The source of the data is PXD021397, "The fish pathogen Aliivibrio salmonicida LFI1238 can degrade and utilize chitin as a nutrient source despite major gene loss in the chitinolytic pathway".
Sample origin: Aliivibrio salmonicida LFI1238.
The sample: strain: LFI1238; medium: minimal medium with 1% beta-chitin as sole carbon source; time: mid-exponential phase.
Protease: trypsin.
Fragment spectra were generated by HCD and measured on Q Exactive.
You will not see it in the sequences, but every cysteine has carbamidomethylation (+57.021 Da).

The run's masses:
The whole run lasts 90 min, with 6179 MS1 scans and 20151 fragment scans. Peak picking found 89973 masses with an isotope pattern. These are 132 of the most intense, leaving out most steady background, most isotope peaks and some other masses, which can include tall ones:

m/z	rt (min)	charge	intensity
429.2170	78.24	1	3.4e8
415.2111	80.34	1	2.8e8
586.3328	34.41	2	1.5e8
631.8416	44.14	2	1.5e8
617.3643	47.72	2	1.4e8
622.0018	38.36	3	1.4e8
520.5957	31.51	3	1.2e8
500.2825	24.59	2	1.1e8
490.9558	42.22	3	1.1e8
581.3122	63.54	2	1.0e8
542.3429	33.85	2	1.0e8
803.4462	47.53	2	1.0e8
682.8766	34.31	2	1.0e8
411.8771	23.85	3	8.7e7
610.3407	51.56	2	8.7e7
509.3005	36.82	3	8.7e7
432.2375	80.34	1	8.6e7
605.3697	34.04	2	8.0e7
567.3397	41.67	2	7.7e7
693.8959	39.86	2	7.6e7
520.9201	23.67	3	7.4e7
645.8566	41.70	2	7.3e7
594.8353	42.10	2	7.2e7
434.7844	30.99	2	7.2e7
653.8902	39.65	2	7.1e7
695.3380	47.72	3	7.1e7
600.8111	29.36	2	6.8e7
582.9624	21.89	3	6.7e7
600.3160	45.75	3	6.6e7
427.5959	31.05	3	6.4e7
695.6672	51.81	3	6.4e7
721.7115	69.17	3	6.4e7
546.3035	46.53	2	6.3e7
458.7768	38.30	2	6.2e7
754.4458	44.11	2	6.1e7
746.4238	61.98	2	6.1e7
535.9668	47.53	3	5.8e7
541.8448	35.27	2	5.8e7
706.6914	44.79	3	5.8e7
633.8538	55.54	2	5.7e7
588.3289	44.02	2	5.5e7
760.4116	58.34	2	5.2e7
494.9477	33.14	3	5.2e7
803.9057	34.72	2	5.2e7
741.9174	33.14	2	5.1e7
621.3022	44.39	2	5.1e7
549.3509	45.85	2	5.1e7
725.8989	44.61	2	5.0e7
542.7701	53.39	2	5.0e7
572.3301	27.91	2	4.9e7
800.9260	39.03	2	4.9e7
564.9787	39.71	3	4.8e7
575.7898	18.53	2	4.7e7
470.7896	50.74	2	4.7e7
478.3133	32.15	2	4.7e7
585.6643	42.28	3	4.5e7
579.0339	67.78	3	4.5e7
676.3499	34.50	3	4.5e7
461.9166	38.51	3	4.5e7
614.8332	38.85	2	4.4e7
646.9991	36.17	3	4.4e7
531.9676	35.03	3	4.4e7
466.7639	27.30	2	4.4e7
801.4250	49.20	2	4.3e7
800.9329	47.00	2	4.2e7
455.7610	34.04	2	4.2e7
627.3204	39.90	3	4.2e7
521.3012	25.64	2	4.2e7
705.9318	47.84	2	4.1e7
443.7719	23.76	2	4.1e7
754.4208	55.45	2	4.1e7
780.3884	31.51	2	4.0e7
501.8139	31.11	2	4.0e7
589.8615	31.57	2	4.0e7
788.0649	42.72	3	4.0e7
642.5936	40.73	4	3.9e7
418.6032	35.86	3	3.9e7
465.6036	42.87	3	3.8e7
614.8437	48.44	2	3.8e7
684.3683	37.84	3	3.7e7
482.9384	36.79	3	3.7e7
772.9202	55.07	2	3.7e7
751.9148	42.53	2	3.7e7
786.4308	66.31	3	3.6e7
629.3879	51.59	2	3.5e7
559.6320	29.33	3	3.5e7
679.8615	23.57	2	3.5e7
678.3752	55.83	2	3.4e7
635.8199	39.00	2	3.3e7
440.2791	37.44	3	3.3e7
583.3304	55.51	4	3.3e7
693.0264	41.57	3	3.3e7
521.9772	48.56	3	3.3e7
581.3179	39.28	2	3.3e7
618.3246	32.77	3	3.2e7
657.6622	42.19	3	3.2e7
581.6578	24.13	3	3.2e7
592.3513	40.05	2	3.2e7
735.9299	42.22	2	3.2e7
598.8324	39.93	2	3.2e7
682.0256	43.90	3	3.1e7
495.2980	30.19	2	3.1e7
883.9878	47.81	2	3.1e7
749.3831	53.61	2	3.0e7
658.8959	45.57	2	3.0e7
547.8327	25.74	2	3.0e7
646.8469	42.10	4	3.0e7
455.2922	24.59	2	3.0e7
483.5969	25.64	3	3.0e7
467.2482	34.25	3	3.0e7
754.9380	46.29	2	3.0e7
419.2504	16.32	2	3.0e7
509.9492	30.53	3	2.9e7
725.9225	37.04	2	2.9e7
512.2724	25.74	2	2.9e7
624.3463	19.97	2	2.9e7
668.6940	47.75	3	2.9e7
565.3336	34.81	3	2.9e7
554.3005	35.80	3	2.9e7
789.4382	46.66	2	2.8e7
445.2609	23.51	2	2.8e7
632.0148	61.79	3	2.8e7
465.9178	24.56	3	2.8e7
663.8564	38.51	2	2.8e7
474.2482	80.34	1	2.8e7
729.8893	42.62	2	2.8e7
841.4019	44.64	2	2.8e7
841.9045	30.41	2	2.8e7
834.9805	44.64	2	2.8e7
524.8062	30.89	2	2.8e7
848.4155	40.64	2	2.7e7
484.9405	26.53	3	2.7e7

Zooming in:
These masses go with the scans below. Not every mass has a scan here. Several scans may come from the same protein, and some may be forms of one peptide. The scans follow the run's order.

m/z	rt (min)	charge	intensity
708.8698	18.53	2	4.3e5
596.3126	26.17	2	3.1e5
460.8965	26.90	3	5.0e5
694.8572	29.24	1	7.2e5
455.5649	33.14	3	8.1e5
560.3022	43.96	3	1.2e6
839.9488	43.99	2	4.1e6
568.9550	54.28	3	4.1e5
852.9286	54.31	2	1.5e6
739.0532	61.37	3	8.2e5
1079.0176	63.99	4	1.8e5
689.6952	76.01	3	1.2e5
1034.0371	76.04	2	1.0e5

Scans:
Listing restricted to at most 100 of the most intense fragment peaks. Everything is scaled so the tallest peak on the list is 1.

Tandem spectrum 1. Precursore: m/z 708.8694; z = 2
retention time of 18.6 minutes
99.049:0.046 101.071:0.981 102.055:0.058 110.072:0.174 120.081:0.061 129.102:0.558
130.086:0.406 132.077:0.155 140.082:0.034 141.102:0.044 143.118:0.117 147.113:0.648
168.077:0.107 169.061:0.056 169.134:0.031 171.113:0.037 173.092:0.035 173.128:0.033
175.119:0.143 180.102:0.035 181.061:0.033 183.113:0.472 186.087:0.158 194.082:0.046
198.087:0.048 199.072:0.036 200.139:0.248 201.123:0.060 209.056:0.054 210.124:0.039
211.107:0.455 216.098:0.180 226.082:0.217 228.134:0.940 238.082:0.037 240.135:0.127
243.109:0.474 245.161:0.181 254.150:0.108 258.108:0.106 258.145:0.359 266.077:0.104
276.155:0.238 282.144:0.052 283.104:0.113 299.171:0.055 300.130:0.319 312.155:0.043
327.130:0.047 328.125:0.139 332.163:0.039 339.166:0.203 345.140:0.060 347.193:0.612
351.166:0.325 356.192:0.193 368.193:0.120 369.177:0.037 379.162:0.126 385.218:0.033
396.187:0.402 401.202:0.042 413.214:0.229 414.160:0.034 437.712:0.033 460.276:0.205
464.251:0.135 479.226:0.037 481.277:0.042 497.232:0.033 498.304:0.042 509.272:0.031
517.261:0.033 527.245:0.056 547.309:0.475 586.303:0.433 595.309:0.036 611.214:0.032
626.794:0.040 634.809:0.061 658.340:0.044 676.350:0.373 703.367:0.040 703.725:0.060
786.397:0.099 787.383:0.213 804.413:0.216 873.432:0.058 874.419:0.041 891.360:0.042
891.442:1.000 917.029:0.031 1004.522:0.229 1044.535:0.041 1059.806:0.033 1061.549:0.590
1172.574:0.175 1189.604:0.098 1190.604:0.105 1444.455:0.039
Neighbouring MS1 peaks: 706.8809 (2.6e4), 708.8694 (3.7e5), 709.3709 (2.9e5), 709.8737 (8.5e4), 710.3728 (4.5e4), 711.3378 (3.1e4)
ID: LNQGLSQESLAEK (near certain, 99%)
From: Peptidase, S24-like (VSAL_p320_13, B6ET56)
Interpreted peaks:
| m/z | ion |
|---|---|
| 147.113 | y1 |
| 276.155 | y2 |
| 347.193 | y3 |
| 460.276 | y4 |
| 547.309 | y5 |
| 676.350 | y6 |
| 804.413 | y7 |
| 891.442 | y8 |
| 1004.522 | y9 |
| 1061.549 | y10 |
| 1189.604 | y11 |
| 595.309 | y11²⁺ |
| 228.134 | b2 |
| 356.192 | b3 |
| 413.214 | b4 |
| 129.102 | y1-H2O |
| 130.086 | y1-NH3 |
| 258.145 | y2-H2O |
| 658.340 | y6-H2O |
| 786.397 | y7-H2O |
| 787.383 | y7-NH3 |
| 873.432 | y8-H2O |
| 874.419 | y8-NH3 |
| 437.712 | y8-NH3²⁺ |
| 1172.574 | y11-NH3 |
| 586.303 | y11-H2O²⁺ |
| 210.124 | b2-H2O |
| 211.107 | b2-NH3 |
| 339.166 | b3-NH3 |
| 396.187 | b4-NH3 |
| 509.272 | b5-NH3 |
| 200.139 | a2 |
| 385.218 | a4 |
| 143.118 | int GL-CO |
| 171.113 | int GL |
| 173.128 | int LS-CO |
| 183.113 | int LS-H2O |
| 186.087 | int QG |
| 198.087 | int SQ-H2O |
| 201.123 | int LS |
| 216.098 | int SQ |
| 243.109 | int NQ |
| 258.108 | int QE |
| 299.171 | int QGL |
| 300.130 | int NQG |
| 327.130 | int SQE-H2O |
| 345.140 | int SQE |
| 401.202 | int ESLA |
| 101.071 | Q immonium |
| 102.055 | E immonium |
| 1190.604 | y11 M+1 |

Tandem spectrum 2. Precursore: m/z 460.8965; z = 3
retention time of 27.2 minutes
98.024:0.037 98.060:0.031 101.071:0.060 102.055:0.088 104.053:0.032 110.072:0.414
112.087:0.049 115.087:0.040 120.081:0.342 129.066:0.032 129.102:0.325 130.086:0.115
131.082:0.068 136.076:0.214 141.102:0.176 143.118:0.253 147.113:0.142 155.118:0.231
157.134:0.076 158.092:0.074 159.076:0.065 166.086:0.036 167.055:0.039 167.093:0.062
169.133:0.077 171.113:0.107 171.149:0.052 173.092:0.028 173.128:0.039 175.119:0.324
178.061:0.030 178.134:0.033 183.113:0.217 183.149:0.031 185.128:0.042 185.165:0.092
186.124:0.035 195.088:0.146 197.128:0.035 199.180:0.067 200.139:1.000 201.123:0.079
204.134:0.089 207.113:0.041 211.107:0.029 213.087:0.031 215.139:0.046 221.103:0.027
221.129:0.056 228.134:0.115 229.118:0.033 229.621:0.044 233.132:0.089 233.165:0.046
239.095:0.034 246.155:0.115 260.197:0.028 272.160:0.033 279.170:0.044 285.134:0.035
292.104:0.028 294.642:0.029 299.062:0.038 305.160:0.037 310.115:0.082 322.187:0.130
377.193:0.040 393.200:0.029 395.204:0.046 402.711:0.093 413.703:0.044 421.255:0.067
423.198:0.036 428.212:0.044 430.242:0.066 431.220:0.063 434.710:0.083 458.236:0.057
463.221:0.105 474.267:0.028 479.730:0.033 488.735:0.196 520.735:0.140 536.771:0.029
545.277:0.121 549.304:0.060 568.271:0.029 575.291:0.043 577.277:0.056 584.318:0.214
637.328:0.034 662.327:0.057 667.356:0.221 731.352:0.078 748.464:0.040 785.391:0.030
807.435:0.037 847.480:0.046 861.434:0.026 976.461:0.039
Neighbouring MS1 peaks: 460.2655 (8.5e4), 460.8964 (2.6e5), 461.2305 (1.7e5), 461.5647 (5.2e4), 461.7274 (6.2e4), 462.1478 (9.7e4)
ID: NIIDGHM[Oxidation]YVFR (near certain, 99%)
From: Peptidase, S24-like (VSAL_p320_13, B6ET56)
Interpreted peaks:
| m/z | ion |
|---|---|
| 175.119 | y1 |
| 322.187 | y2 |
| 421.255 | y3 |
| 584.318 | y4 |
| 731.352 | y5 |
| 434.710 | y6²⁺ |
| 463.221 | y7²⁺ |
| 520.735 | y8²⁺ |
| 577.277 | y9²⁺ |
| 228.134 | b2 |
| 158.092 | y1-NH3 |
| 305.160 | y2-NH3 |
| 667.356 | y5-CH4SO |
| 402.711 | y6-CH4SO²⁺ |
| 861.434 | y7-CH4SO |
| 431.220 | y7-CH4SO²⁺ |
| 976.461 | y8-CH4SO |
| 488.735 | y8-CH4SO²⁺ |
| 545.277 | y9-CH4SO²⁺ |
| 568.271 | y9-H2O²⁺ |
| 211.107 | b2-NH3 |
| 200.139 | a2 |
| 310.115 | int DGH |
| 423.198 | int IDGH |
| 104.053 | M immonium |
| 110.072 | H immonium |
| 112.087 | R-NH3 immonium |
| 120.081 | F immonium |
| 136.076 | Y immonium |

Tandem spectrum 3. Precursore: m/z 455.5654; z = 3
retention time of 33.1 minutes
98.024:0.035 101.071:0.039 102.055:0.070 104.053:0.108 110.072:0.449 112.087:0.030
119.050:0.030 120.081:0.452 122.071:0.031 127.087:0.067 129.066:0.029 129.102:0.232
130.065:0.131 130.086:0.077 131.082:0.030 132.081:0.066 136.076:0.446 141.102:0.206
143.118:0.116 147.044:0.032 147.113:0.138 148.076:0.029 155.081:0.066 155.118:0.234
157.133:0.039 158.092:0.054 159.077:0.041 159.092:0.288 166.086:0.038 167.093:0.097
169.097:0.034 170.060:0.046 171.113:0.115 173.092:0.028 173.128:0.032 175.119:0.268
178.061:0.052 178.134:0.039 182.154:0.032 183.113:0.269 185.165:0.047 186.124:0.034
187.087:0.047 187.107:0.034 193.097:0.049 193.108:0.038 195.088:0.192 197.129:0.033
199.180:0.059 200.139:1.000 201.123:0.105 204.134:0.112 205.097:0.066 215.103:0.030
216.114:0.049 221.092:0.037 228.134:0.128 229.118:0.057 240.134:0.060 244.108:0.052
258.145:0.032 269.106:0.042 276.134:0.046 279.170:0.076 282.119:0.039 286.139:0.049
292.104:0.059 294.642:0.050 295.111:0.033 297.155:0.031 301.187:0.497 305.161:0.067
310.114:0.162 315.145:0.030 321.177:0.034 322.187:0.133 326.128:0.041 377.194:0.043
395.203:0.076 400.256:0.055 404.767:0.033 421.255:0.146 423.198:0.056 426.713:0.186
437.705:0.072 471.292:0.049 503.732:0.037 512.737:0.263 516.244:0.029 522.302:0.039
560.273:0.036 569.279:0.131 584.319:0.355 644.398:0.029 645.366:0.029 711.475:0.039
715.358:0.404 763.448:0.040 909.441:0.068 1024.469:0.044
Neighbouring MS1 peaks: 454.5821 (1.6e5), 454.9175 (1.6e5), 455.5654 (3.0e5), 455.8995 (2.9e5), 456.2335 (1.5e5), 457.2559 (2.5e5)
Relative to scan 2, the neutral mass is about 15.99 Da lighter. Recurring here: that scan's b2, y1, y2, y3 and y4. Shifted by that mass, divided by the ion's charge: scan 2's y5 to 715.358, y6²⁺ to 426.713, y8²⁺ to 512.737, y9²⁺ to 569.279.
ID: NIIDGHMYVFR (near certain, 99%)
From: Peptidase, S24-like (VSAL_p320_13, B6ET56)
Interpreted peaks:
| m/z | ion |
|---|---|
| 175.119 | y1 |
| 322.187 | y2 |
| 421.255 | y3 |
| 584.319 | y4 |
| 715.358 | y5 |
| 426.713 | y6²⁺ |
| 909.441 | y7 |
| 1024.469 | y8 |
| 512.737 | y8²⁺ |
| 569.279 | y9²⁺ |
| 228.134 | b2 |
| 158.092 | y1-NH3 |
| 305.161 | y2-NH3 |
| 503.732 | y8-H2O²⁺ |
| 560.273 | y9-H2O²⁺ |
| 200.139 | a2 |
| 167.093 | int GH-CO |
| 195.088 | int GH |
| 201.123 | int ID-CO |
| 229.118 | int ID |
| 269.106 | int HM |
| 286.139 | int IDG |
| 295.111 | int MY |
| 310.114 | int DGH |
| 326.128 | int GHM |
| 423.198 | int IDGH |
| 104.053 | M immonium |
| 110.072 | H immonium |
| 112.087 | R-NH3 immonium |
| 120.081 | F immonium |
| 136.076 | Y immonium |

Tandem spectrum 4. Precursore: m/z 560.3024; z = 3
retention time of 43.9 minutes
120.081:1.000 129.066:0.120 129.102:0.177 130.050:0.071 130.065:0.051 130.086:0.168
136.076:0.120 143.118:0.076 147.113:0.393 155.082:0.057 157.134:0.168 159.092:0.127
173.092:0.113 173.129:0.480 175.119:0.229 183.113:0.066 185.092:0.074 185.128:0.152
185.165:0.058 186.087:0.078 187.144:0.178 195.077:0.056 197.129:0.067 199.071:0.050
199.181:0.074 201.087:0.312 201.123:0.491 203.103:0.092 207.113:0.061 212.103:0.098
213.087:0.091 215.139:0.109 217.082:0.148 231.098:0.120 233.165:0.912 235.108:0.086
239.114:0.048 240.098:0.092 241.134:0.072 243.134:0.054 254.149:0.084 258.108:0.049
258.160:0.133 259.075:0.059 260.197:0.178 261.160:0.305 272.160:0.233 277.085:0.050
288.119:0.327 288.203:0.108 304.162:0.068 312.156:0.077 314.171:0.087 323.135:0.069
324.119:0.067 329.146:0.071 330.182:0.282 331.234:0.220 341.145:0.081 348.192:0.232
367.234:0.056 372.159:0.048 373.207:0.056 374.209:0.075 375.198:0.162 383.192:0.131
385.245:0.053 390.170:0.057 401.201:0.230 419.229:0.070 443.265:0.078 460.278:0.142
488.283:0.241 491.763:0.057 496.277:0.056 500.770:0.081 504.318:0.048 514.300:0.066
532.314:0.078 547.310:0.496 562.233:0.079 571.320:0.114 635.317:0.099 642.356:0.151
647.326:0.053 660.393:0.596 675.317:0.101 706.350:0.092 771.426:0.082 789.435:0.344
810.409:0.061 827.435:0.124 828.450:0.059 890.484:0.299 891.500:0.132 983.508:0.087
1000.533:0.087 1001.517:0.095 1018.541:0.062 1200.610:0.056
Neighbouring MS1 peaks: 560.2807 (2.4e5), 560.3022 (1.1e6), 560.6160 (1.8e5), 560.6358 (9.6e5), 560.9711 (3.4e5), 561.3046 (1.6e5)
ID: LFSLAEQTELSEAIK (near certain, 99%)
From: Glucose-6-phosphate isomerase (pgi, B6ELK8)
Interpreted peaks:
| m/z | ion |
|---|---|
| 147.113 | y1 |
| 260.197 | y2 |
| 331.234 | y3 |
| 460.278 | y4 |
| 547.310 | y5 |
| 660.393 | y6 |
| 789.435 | y7 |
| 890.484 | y8 |
| 1018.541 | y9 |
| 261.160 | b2 |
| 348.192 | b3 |
| 532.314 | b5 |
| 129.102 | y1-H2O |
| 130.086 | y1-NH3 |
| 771.426 | y7-H2O |
| 1000.533 | y9-H2O |
| 1001.517 | y9-NH3 |
| 500.770 | y9-H2O²⁺ |
| 1200.610 | y11-H2O |
| 330.182 | b3-H2O |
| 443.265 | b4-H2O |
| 514.300 | b5-H2O |
| 233.165 | a2 |
| 504.318 | a5 |
| 157.134 | int LA-CO |
| 173.092 | int AE-CO |
| 173.129 | int SL-CO |
| 183.113 | int SL-H2O |
| 185.128 | int LA |
| 199.071 | int SE-H2O |
| 201.087 | int AE |
| 201.123 | int SL |
| 203.103 | int TE-CO |
| 207.113 | int FS-CO |
| 213.087 | int TE-H2O |
| 215.139 | int EL-CO |
| 217.082 | int SE |
| 231.098 | int TE |
| 235.108 | int FS |
| 240.098 | int EQ-H2O |
| 243.134 | int EL |
| 254.149 | int SLA-H2O |
| 258.108 | int EQ |
| 272.160 | int SLA |
| 288.119 | int SEA |
| 314.171 | int LAE |
| 329.146 | int AEQ |
| 401.201 | int SLAE |
| 419.229 | int FSLA |
| 120.081 | F immonium |

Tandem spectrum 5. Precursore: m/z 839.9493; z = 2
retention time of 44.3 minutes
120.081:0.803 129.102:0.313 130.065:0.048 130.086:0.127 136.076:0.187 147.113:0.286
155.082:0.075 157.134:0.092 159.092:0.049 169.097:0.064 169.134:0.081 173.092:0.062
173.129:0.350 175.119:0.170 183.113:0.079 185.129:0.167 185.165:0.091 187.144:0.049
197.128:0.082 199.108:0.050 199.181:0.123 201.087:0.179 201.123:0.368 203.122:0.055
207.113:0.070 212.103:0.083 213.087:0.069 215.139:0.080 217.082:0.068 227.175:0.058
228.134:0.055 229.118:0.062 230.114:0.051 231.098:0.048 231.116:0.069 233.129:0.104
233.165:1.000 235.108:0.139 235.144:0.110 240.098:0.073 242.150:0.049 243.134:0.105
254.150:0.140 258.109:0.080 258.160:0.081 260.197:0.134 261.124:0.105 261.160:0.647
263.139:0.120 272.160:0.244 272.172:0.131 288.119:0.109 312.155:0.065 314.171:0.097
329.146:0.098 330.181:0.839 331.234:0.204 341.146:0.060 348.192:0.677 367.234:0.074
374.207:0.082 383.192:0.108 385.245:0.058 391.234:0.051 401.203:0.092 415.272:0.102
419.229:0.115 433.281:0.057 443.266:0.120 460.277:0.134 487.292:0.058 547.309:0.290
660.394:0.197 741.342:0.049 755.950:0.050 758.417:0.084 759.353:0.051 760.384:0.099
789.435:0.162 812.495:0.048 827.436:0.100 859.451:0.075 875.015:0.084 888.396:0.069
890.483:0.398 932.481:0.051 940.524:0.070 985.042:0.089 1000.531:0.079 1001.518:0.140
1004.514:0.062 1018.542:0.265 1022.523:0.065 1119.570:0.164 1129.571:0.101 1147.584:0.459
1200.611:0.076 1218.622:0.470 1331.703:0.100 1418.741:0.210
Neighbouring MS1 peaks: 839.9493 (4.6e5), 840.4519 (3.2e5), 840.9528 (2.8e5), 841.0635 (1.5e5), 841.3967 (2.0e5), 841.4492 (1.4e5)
Same neutral mass as scan 4, at another charge and at about the same time. Shared peaks include that scan's y2, y3, y4, y5, y6, y7, y8 and y9.
ID: LFSLAEQTELSEAIK (near certain, 99%)
From: Glucose-6-phosphate isomerase (pgi, B6ELK8)
Interpreted peaks:
| m/z | ion |
|---|---|
| 147.113 | y1 |
| 260.197 | y2 |
| 331.234 | y3 |
| 460.277 | y4 |
| 547.309 | y5 |
| 660.394 | y6 |
| 789.435 | y7 |
| 890.483 | y8 |
| 1018.542 | y9 |
| 1147.584 | y10 |
| 1218.622 | y11 |
| 1331.703 | y12 |
| 1418.741 | y13 |
| 261.160 | b2 |
| 348.192 | b3 |
| 129.102 | y1-H2O |
| 130.086 | y1-NH3 |
| 1000.531 | y9-H2O |
| 1001.518 | y9-NH3 |
| 1129.571 | y10-H2O |
| 1200.611 | y11-H2O |
| 330.181 | b3-H2O |
| 443.266 | b4-H2O |
| 233.165 | a2 |
| 157.134 | int LA-CO |
| 173.092 | int AE-CO |
| 173.129 | int SL-CO |
| 183.113 | int SL-H2O |
| 185.129 | int LA |
| 201.087 | int AE |
| 201.123 | int SL |
| 207.113 | int FS-CO |
| 212.103 | int QT-H2O |
| 213.087 | int TE-H2O |
| 215.139 | int EL-CO |
| 217.082 | int SE |
| 230.114 | int QT |
| 231.098 | int TE |
| 235.108 | int FS |
| 240.098 | int EQ-H2O |
| 243.134 | int EL |
| 254.150 | int SLA-H2O |
| 258.109 | int EQ |
| 272.160 | int SLA |
| 288.119 | int SEA |
| 314.171 | int LAE |
| 329.146 | int AEQ |
| 401.203 | int SLAE |
| 419.229 | int FSLA |
| 120.081 | F immonium |

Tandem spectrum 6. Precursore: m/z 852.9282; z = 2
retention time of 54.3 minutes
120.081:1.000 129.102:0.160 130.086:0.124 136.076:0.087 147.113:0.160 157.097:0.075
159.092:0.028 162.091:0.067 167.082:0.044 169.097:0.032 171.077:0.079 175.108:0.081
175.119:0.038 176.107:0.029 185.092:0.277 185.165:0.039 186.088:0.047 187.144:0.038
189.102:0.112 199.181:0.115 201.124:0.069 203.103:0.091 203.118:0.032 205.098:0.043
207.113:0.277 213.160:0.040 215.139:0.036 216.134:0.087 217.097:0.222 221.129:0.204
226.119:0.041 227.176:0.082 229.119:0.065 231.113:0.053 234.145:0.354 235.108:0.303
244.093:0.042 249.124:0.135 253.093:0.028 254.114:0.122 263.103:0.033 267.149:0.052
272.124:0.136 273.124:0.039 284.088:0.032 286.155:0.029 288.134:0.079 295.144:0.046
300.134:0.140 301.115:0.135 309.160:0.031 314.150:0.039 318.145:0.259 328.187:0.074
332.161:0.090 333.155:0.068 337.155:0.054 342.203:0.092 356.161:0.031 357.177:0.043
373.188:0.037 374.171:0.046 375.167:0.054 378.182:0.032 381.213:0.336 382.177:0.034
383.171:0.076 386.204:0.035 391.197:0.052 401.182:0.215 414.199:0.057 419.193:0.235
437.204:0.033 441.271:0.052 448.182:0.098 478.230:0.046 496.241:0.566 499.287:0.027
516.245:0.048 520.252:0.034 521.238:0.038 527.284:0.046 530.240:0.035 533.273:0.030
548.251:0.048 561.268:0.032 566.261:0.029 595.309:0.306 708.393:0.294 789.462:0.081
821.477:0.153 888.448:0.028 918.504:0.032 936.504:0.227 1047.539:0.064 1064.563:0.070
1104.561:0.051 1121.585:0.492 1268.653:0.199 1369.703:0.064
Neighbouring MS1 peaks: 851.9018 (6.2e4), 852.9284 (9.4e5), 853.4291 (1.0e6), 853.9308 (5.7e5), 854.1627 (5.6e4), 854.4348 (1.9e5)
ID: FSTTFGQDILVDFSK (near certain, 99%)
From: Glucose-6-phosphate isomerase (pgi, B6ELK8)
Interpreted peaks:
| m/z | ion |
|---|---|
| 147.113 | y1 |
| 234.145 | y2 |
| 381.213 | y3 |
| 496.241 | y4 |
| 595.309 | y5 |
| 708.393 | y6 |
| 821.477 | y7 |
| 936.504 | y8 |
| 1064.563 | y9 |
| 1121.585 | y10 |
| 1268.653 | y11 |
| 1369.703 | y12 |
| 235.108 | b2 |
| 437.204 | b4 |
| 129.102 | y1-H2O |
| 130.086 | y1-NH3 |
| 216.134 | y2-H2O |
| 478.230 | y4-H2O |
| 1047.539 | y9-NH3 |
| 1104.561 | y10-NH3 |
| 217.097 | b2-H2O |
| 318.145 | b3-H2O |
| 419.193 | b4-H2O |
| 566.261 | b5-H2O |
| 207.113 | a2 |
| 175.108 | int TT-CO |
| 185.092 | int TT-H2O |
| 185.165 | int LV-CO |
| 186.088 | int GQ |
| 199.181 | int IL-CO |
| 201.124 | int DI-CO |
| 203.103 | int TT |
| 205.098 | int FG |
| 213.160 | int LV |
| 221.129 | int TF-CO |
| 227.176 | int IL |
| 229.119 | int DI |
| 231.113 | int TF-H2O |
| 244.093 | int QD |
| 249.124 | int TF |
| 263.103 | int DF |
| 301.115 | int GQD |
| 328.187 | int LVD |
| 333.155 | int FGQ |
| 342.203 | int DIL |
| 357.177 | int QDI |
| 414.199 | int GQDI |
| 441.271 | int DILV |
| 448.182 | int FGQD |
| 120.081 | F immonium |

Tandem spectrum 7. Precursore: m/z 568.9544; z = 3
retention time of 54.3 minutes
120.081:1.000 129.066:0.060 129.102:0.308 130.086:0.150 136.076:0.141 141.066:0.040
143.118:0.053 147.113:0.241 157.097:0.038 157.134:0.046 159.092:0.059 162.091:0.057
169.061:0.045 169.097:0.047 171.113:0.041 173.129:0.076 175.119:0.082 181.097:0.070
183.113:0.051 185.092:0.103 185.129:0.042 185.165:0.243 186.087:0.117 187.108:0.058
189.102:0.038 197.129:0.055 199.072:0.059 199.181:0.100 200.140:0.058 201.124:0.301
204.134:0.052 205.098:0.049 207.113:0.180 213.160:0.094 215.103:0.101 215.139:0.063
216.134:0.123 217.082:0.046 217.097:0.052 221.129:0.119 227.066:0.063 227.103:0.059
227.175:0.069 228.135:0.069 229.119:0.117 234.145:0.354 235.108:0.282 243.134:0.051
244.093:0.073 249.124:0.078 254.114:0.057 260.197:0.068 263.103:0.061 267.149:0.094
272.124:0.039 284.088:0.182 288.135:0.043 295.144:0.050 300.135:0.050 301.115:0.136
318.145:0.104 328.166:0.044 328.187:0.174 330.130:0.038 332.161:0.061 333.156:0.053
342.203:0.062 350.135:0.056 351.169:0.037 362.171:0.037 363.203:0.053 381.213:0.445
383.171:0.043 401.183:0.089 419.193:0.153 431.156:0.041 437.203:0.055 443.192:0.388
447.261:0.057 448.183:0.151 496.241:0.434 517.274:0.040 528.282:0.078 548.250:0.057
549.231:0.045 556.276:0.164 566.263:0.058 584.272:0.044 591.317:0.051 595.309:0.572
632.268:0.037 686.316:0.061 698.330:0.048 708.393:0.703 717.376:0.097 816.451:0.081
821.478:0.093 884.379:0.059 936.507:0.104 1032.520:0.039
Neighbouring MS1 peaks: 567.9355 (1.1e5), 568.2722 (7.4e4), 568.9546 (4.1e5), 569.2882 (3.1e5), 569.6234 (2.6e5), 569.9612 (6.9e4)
Same neutral mass as scan 6, in a different charge state and at about the same time. The peaks in common include that scan's y1, y2, y3, y4, y5, y6, y7 and y8.
ID: FSTTFGQDILVDFSK (near certain, 99%)
From: Glucose-6-phosphate isomerase (pgi, B6ELK8)
Interpreted peaks:
| m/z | ion |
|---|---|
| 147.113 | y1 |
| 234.145 | y2 |
| 381.213 | y3 |
| 496.241 | y4 |
| 595.309 | y5 |
| 708.393 | y6 |
| 821.478 | y7 |
| 936.507 | y8 |
| 235.108 | b2 |
| 437.203 | b4 |
| 584.272 | b5 |
| 884.379 | b8 |
| 129.102 | y1-H2O |
| 130.086 | y1-NH3 |
| 216.134 | y2-H2O |
| 363.203 | y3-H2O |
| 217.097 | b2-H2O |
| 318.145 | b3-H2O |
| 419.193 | b4-H2O |
| 566.263 | b5-H2O |
| 207.113 | a2 |
| 556.276 | a5 |
| 185.165 | int LV-CO |
| 186.087 | int GQ |
| 187.108 | int VD-CO |
| 199.181 | int IL-CO |
| 201.124 | int DI-CO |
| 205.098 | int FG |
| 213.160 | int LV |
| 215.103 | int VD |
| 221.129 | int TF-CO |
| 227.175 | int IL |
| 229.119 | int DI |
| 244.093 | int QD |
| 249.124 | int TF |
| 263.103 | int DF |
| 301.115 | int GQD |
| 328.187 | int LVD |
| 333.156 | int FGQ |
| 342.203 | int DIL |
| 350.135 | int DFS |
| 362.171 | int VDF |
| 448.183 | int FGQD |
| 120.081 | F immonium |

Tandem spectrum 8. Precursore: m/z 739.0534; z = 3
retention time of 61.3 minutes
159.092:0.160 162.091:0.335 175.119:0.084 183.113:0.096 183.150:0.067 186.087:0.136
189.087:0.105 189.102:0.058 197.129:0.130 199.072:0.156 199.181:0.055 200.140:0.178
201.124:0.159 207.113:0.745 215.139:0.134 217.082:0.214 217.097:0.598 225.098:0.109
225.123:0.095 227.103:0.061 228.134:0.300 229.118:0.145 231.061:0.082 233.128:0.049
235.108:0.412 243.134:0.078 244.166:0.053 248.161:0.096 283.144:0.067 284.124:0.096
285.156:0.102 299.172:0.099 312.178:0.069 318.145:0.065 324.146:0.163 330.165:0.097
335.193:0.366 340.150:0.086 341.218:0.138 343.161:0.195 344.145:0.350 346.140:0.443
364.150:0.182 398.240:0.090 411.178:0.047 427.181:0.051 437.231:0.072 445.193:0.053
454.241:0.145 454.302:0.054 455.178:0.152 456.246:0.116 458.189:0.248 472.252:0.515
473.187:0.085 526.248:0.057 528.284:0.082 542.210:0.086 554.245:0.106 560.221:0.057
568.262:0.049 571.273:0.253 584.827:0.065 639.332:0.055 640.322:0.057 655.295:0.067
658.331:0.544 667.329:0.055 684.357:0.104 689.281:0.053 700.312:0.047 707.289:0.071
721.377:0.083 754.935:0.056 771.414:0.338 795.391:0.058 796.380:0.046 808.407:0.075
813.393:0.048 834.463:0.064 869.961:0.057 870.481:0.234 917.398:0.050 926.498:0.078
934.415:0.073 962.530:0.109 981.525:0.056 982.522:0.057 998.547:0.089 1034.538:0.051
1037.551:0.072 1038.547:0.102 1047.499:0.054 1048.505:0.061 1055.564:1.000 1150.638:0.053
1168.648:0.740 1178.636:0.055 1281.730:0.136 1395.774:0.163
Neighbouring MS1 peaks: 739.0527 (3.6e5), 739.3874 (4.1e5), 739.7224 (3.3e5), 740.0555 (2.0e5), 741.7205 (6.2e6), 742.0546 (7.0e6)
ID: FSELDDLNIIGQVIWHSTK (near certain, 99%)
From: Peptidase, S24-like (VSAL_p320_13, B6ET56)
Interpreted peaks:
| m/z | ion |
|---|---|
| 248.161 | y2 |
| 335.193 | y3 |
| 472.252 | y4 |
| 658.331 | y5 |
| 771.414 | y6 |
| 870.481 | y7 |
| 998.547 | y8 |
| 1055.564 | y9 |
| 528.284 | y9²⁺ |
| 1168.648 | y10 |
| 584.827 | y10²⁺ |
| 1281.730 | y11 |
| 1395.774 | y12 |
| 754.935 | y13²⁺ |
| 869.961 | y15²⁺ |
| 926.498 | y16²⁺ |
| 1034.538 | y18²⁺ |
| 235.108 | b2 |
| 364.150 | b3 |
| 707.289 | b6 |
| 934.415 | b8 |
| 1047.499 | b9 |
| 454.241 | y4-H2O |
| 640.322 | y5-H2O |
| 981.525 | y8-NH3 |
| 1037.551 | y9-H2O |
| 1150.638 | y10-H2O |
| 217.097 | b2-H2O |
| 346.140 | b3-H2O |
| 689.281 | b6-H2O |
| 207.113 | a2 |
| 186.087 | int GQ |
| 189.087 | int ST |
| 199.072 | int SE-H2O |
| 200.140 | int LN-CO |
| 201.124 | int LD-CO |
| 215.139 | int EL-CO |
| 217.082 | int SE |
| 225.098 | int HS |
| 225.123 | int EL-H2O |
| 228.134 | int LN |
| 229.118 | int LD |
| 231.061 | int DD |
| 243.134 | int EL |
| 285.156 | int GQV |
| 299.172 | int IGQ |
| 324.146 | int WH |
| 330.165 | int SEL |
| 341.218 | int LNI |
| 343.161 | int DLN |
| 344.145 | int LDD |
| 398.240 | int NIIG |
| 411.178 | int WHS |
| 437.231 | int IWH |
| 445.193 | int SELD |
| 454.302 | int LNII |
| 456.246 | int DLNI |
| 458.189 | int DDLN |
| 473.187 | int ELDD |
| 982.522 | y8-NH3 M+1 |
| 1048.505 | b9 M+1 |

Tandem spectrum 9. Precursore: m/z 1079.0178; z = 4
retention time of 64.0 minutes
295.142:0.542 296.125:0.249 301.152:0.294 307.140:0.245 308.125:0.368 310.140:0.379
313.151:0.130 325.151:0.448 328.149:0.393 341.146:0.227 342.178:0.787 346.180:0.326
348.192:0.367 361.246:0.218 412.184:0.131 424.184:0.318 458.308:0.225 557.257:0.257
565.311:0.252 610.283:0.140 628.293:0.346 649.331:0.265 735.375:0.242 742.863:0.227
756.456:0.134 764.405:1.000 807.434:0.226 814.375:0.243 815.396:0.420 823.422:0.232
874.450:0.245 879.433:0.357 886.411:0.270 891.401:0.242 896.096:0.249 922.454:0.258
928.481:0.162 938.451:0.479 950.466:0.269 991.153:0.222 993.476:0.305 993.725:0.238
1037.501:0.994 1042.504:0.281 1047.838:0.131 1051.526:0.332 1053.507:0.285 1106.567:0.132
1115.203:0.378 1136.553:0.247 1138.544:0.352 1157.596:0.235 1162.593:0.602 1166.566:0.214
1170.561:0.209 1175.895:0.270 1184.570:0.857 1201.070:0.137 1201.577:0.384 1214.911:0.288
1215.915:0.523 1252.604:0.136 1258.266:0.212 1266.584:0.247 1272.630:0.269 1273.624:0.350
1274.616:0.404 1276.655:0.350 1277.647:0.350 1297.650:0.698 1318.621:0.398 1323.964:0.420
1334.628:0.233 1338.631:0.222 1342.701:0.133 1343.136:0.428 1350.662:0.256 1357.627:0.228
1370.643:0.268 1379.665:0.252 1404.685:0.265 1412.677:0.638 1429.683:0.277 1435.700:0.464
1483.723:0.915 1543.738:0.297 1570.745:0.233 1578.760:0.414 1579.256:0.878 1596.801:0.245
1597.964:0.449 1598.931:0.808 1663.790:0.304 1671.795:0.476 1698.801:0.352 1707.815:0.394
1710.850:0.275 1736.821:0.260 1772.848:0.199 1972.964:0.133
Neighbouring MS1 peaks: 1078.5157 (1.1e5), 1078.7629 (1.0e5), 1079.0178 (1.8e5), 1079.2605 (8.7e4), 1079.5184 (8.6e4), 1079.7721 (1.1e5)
ID: NINPTETQAWADLTAHFETAQNFNLADLFSADAQRFDK selected as M+2 (very likely, 95%)
From: Glucose-6-phosphate isomerase (pgi, B6ELK8)
Interpreted peaks:
| m/z | ion |
|---|---|
| 565.311 | y4 |
| 764.405 | y6 |
| 879.433 | y7 |
| 950.466 | y8 |
| 1037.501 | y9 |
| 1184.570 | y10 |
| 1297.650 | y11 |
| 649.331 | y11²⁺ |
| 1412.677 | y12 |
| 1483.723 | y13 |
| 1596.801 | y14 |
| 1710.850 | y15 |
| 1136.553 | y20²⁺ |
| 1201.070 | y21²⁺ |
| 1274.616 | y22²⁺ |
| 1343.136 | y23²⁺ |
| 1578.760 | y28²⁺ |
| 1671.795 | y29²⁺ |
| 1138.544 | y30³⁺ |
| 1214.911 | y32³⁺ |
| 1323.964 | y35³⁺ |
| 342.178 | b3 |
| 1170.561 | b21²⁺ |
| 1166.566 | y10-H2O |
| 1334.628 | y23-NH3²⁺ |
| 1698.801 | y30-NH3²⁺ |
| 325.151 | b3-NH3 |
| 1707.815 | b31-H2O²⁺ |
| 295.142 | int NPT-H2O |
| 301.152 | int TQA |
| 310.140 | int PTE-H2O |
| 313.151 | int NPT |
| 328.149 | int PTE |
| 348.192 | int LFS |
| 557.257 | int PTETQ |
| 628.293 | int PTETQA |
| 1201.577 | y21²⁺ M+1 |
| 1579.256 | y28²⁺ M+1 |

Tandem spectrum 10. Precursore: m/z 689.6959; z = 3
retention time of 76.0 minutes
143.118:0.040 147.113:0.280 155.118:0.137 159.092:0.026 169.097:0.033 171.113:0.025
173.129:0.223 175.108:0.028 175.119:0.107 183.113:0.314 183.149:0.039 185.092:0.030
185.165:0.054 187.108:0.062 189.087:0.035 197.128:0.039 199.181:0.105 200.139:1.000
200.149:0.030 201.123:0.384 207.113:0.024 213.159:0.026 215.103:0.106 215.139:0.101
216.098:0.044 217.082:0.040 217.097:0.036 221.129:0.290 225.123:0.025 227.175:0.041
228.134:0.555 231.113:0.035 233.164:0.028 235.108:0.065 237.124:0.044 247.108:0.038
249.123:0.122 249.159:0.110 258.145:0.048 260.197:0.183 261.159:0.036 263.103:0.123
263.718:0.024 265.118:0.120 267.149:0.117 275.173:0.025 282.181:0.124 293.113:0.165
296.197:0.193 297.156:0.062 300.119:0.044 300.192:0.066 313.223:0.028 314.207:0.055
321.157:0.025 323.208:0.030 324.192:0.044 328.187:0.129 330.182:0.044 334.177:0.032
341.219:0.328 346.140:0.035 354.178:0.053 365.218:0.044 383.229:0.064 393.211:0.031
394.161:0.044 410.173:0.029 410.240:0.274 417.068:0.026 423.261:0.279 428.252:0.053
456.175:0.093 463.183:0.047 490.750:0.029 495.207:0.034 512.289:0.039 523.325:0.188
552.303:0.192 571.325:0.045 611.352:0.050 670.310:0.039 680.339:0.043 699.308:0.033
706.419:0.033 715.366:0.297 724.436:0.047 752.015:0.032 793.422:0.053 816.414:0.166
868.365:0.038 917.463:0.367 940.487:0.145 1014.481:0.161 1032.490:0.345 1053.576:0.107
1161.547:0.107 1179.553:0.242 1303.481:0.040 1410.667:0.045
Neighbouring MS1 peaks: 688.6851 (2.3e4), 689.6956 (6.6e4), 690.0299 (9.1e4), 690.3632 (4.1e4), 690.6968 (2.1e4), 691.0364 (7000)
ID: NLLSIVTFFDTTYEYLK (near certain, 99%)
From: Peptidase, S24-like (VSAL_p320_13, B6ET56)
Interpreted peaks:
| m/z | ion |
|---|---|
| 147.113 | y1 |
| 260.197 | y2 |
| 423.261 | y3 |
| 552.303 | y4 |
| 715.366 | y5 |
| 816.414 | y6 |
| 917.463 | y7 |
| 1032.490 | y8 |
| 1179.553 | y9 |
| 228.134 | b2 |
| 341.219 | b3 |
| 428.252 | b4 |
| 1014.481 | y8-H2O |
| 1161.547 | y9-H2O |
| 323.208 | b3-H2O |
| 324.192 | b3-NH3 |
| 410.240 | b4-H2O |
| 523.325 | b5-H2O |
| 200.139 | a2 |
| 313.223 | a3 |
| 173.129 | int LS-CO |
| 183.113 | int LS-H2O |
| 185.165 | int IV-CO |
| 189.087 | int DT-CO |
| 199.181 | int LL-CO |
| 201.123 | int LS |
| 213.159 | int IV |
| 217.082 | int DT |
| 221.129 | int TF-CO |
| 227.175 | int LL |
| 231.113 | int TF-H2O |
| 235.108 | int FD-CO |
| 237.124 | int TY-CO |
| 247.108 | int TY-H2O |
| 249.123 | int TF |
| 263.103 | int FD |
| 265.118 | int TY |
| 282.181 | int SIV-H2O |
| 293.113 | int YE |
| 296.197 | int LLS-H2O |
| 300.192 | int SIV |
| 314.207 | int LLS |
| 394.161 | int TYE |
| 410.173 | int FFD |
| 456.175 | int YEY |
| 495.207 | int TTYE |

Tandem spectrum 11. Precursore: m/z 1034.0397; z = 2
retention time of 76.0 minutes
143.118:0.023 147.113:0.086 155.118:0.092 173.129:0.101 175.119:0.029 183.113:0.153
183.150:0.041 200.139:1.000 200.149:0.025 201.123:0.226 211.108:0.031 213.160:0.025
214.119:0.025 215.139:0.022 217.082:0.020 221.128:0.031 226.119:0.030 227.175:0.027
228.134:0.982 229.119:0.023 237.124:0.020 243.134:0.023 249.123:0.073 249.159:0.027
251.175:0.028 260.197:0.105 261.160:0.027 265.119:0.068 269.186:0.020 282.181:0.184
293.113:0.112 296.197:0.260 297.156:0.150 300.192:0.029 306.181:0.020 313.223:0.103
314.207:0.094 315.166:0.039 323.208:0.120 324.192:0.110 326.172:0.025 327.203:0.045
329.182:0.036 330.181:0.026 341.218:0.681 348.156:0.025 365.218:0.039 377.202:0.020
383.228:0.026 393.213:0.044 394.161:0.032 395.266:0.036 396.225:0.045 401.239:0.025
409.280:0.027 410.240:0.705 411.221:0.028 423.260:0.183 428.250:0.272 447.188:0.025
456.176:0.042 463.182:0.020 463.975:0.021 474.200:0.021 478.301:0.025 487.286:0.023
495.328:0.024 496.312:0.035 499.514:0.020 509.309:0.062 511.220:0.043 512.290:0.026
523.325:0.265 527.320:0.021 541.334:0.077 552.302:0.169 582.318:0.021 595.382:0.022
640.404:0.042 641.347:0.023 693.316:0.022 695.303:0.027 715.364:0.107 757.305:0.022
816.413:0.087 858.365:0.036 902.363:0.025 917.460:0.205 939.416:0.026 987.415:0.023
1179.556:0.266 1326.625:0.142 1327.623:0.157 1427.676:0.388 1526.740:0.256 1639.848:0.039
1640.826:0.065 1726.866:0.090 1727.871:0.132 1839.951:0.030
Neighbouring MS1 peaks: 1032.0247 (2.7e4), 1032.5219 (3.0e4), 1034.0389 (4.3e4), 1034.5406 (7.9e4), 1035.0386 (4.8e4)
Same neutral mass as scan 10, in a different charge state and at about the same time. Shared peaks include that scan's y1, y2, y3, y4, y5, y6, y7 and y9.
ID: NLLSIVTFFDTTYEYLK (near certain, 99%)
From: Peptidase, S24-like (VSAL_p320_13, B6ET56)
Interpreted peaks:
| m/z | ion |
|---|---|
| 147.113 | y1 |
| 260.197 | y2 |
| 423.260 | y3 |
| 552.302 | y4 |
| 715.364 | y5 |
| 816.413 | y6 |
| 917.460 | y7 |
| 1179.556 | y9 |
| 1326.625 | y10 |
| 1427.676 | y11 |
| 1526.740 | y12 |
| 1726.866 | y14 |
| 1839.951 | y15 |
| 228.134 | b2 |
| 341.218 | b3 |
| 428.250 | b4 |
| 541.334 | b5 |
| 640.404 | b6 |
| 211.108 | b2-NH3 |
| 323.208 | b3-H2O |
| 324.192 | b3-NH3 |
| 410.240 | b4-H2O |
| 411.221 | b4-NH3 |
| 523.325 | b5-H2O |
| 200.139 | a2 |
| 313.223 | a3 |
| 173.129 | int LS-CO |
| 183.113 | int LS-H2O |
| 201.123 | int LS |
| 213.160 | int IV |
| 217.082 | int DT |
| 221.128 | int TF-CO |
| 227.175 | int LL |
| 237.124 | int TY-CO |
| 249.123 | int TF |
| 265.119 | int TY |
| 282.181 | int SIV-H2O |
| 293.113 | int YE |
| 296.197 | int LLS-H2O |
| 300.192 | int SIV |
| 314.207 | int LLS |
| 394.161 | int TYE |
| 401.239 | int SIVT |
| 456.176 | int YEY |
| 511.220 | int TFFD |
| 1327.623 | y10 M+1 |
| 1727.871 | y14 M+1 |

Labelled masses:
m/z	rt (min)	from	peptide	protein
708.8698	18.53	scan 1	LNQGLSQESLAEK	Peptidase, S24-like (B6ET56)
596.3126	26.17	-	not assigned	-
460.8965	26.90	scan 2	NIIDGHM[Oxidation]YVFR	Peptidase, S24-like (B6ET56)
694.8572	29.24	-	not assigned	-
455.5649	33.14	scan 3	NIIDGHMYVFR	Peptidase, S24-like (B6ET56)
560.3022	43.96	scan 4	LFSLAEQTELSEAIK	pgi
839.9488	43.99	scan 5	LFSLAEQTELSEAIK	pgi
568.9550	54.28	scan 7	FSTTFGQDILVDFSK	pgi
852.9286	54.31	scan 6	FSTTFGQDILVDFSK	pgi
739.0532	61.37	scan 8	FSELDDLNIIGQVIWHSTK	Peptidase, S24-like (B6ET56)
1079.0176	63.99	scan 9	NINPTETQAWADLTAHFETAQNFNLADLFSADAQRFDK selected as M+2	pgi
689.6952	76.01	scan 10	NLLSIVTFFDTTYEYLK	Peptidase, S24-like (B6ET56)
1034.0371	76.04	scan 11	NLLSIVTFFDTTYEYLK	Peptidase, S24-like (B6ET56)

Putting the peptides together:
- Scans 1, 2, 3, 8, 10 and 11: 4 peptides of Peptidase, S24-like (VSAL_p320_13, B6ET56). These scans cover residues 13-25, 47-63, 142-152 and 185-203 of its 205 residues.
- Scans 4, 5, 6, 7 and 9: 3 peptides of Glucose-6-phosphate isomerase (pgi, B6ELK8). These scans cover residues 4-56 and 67-81 of its 550 residues.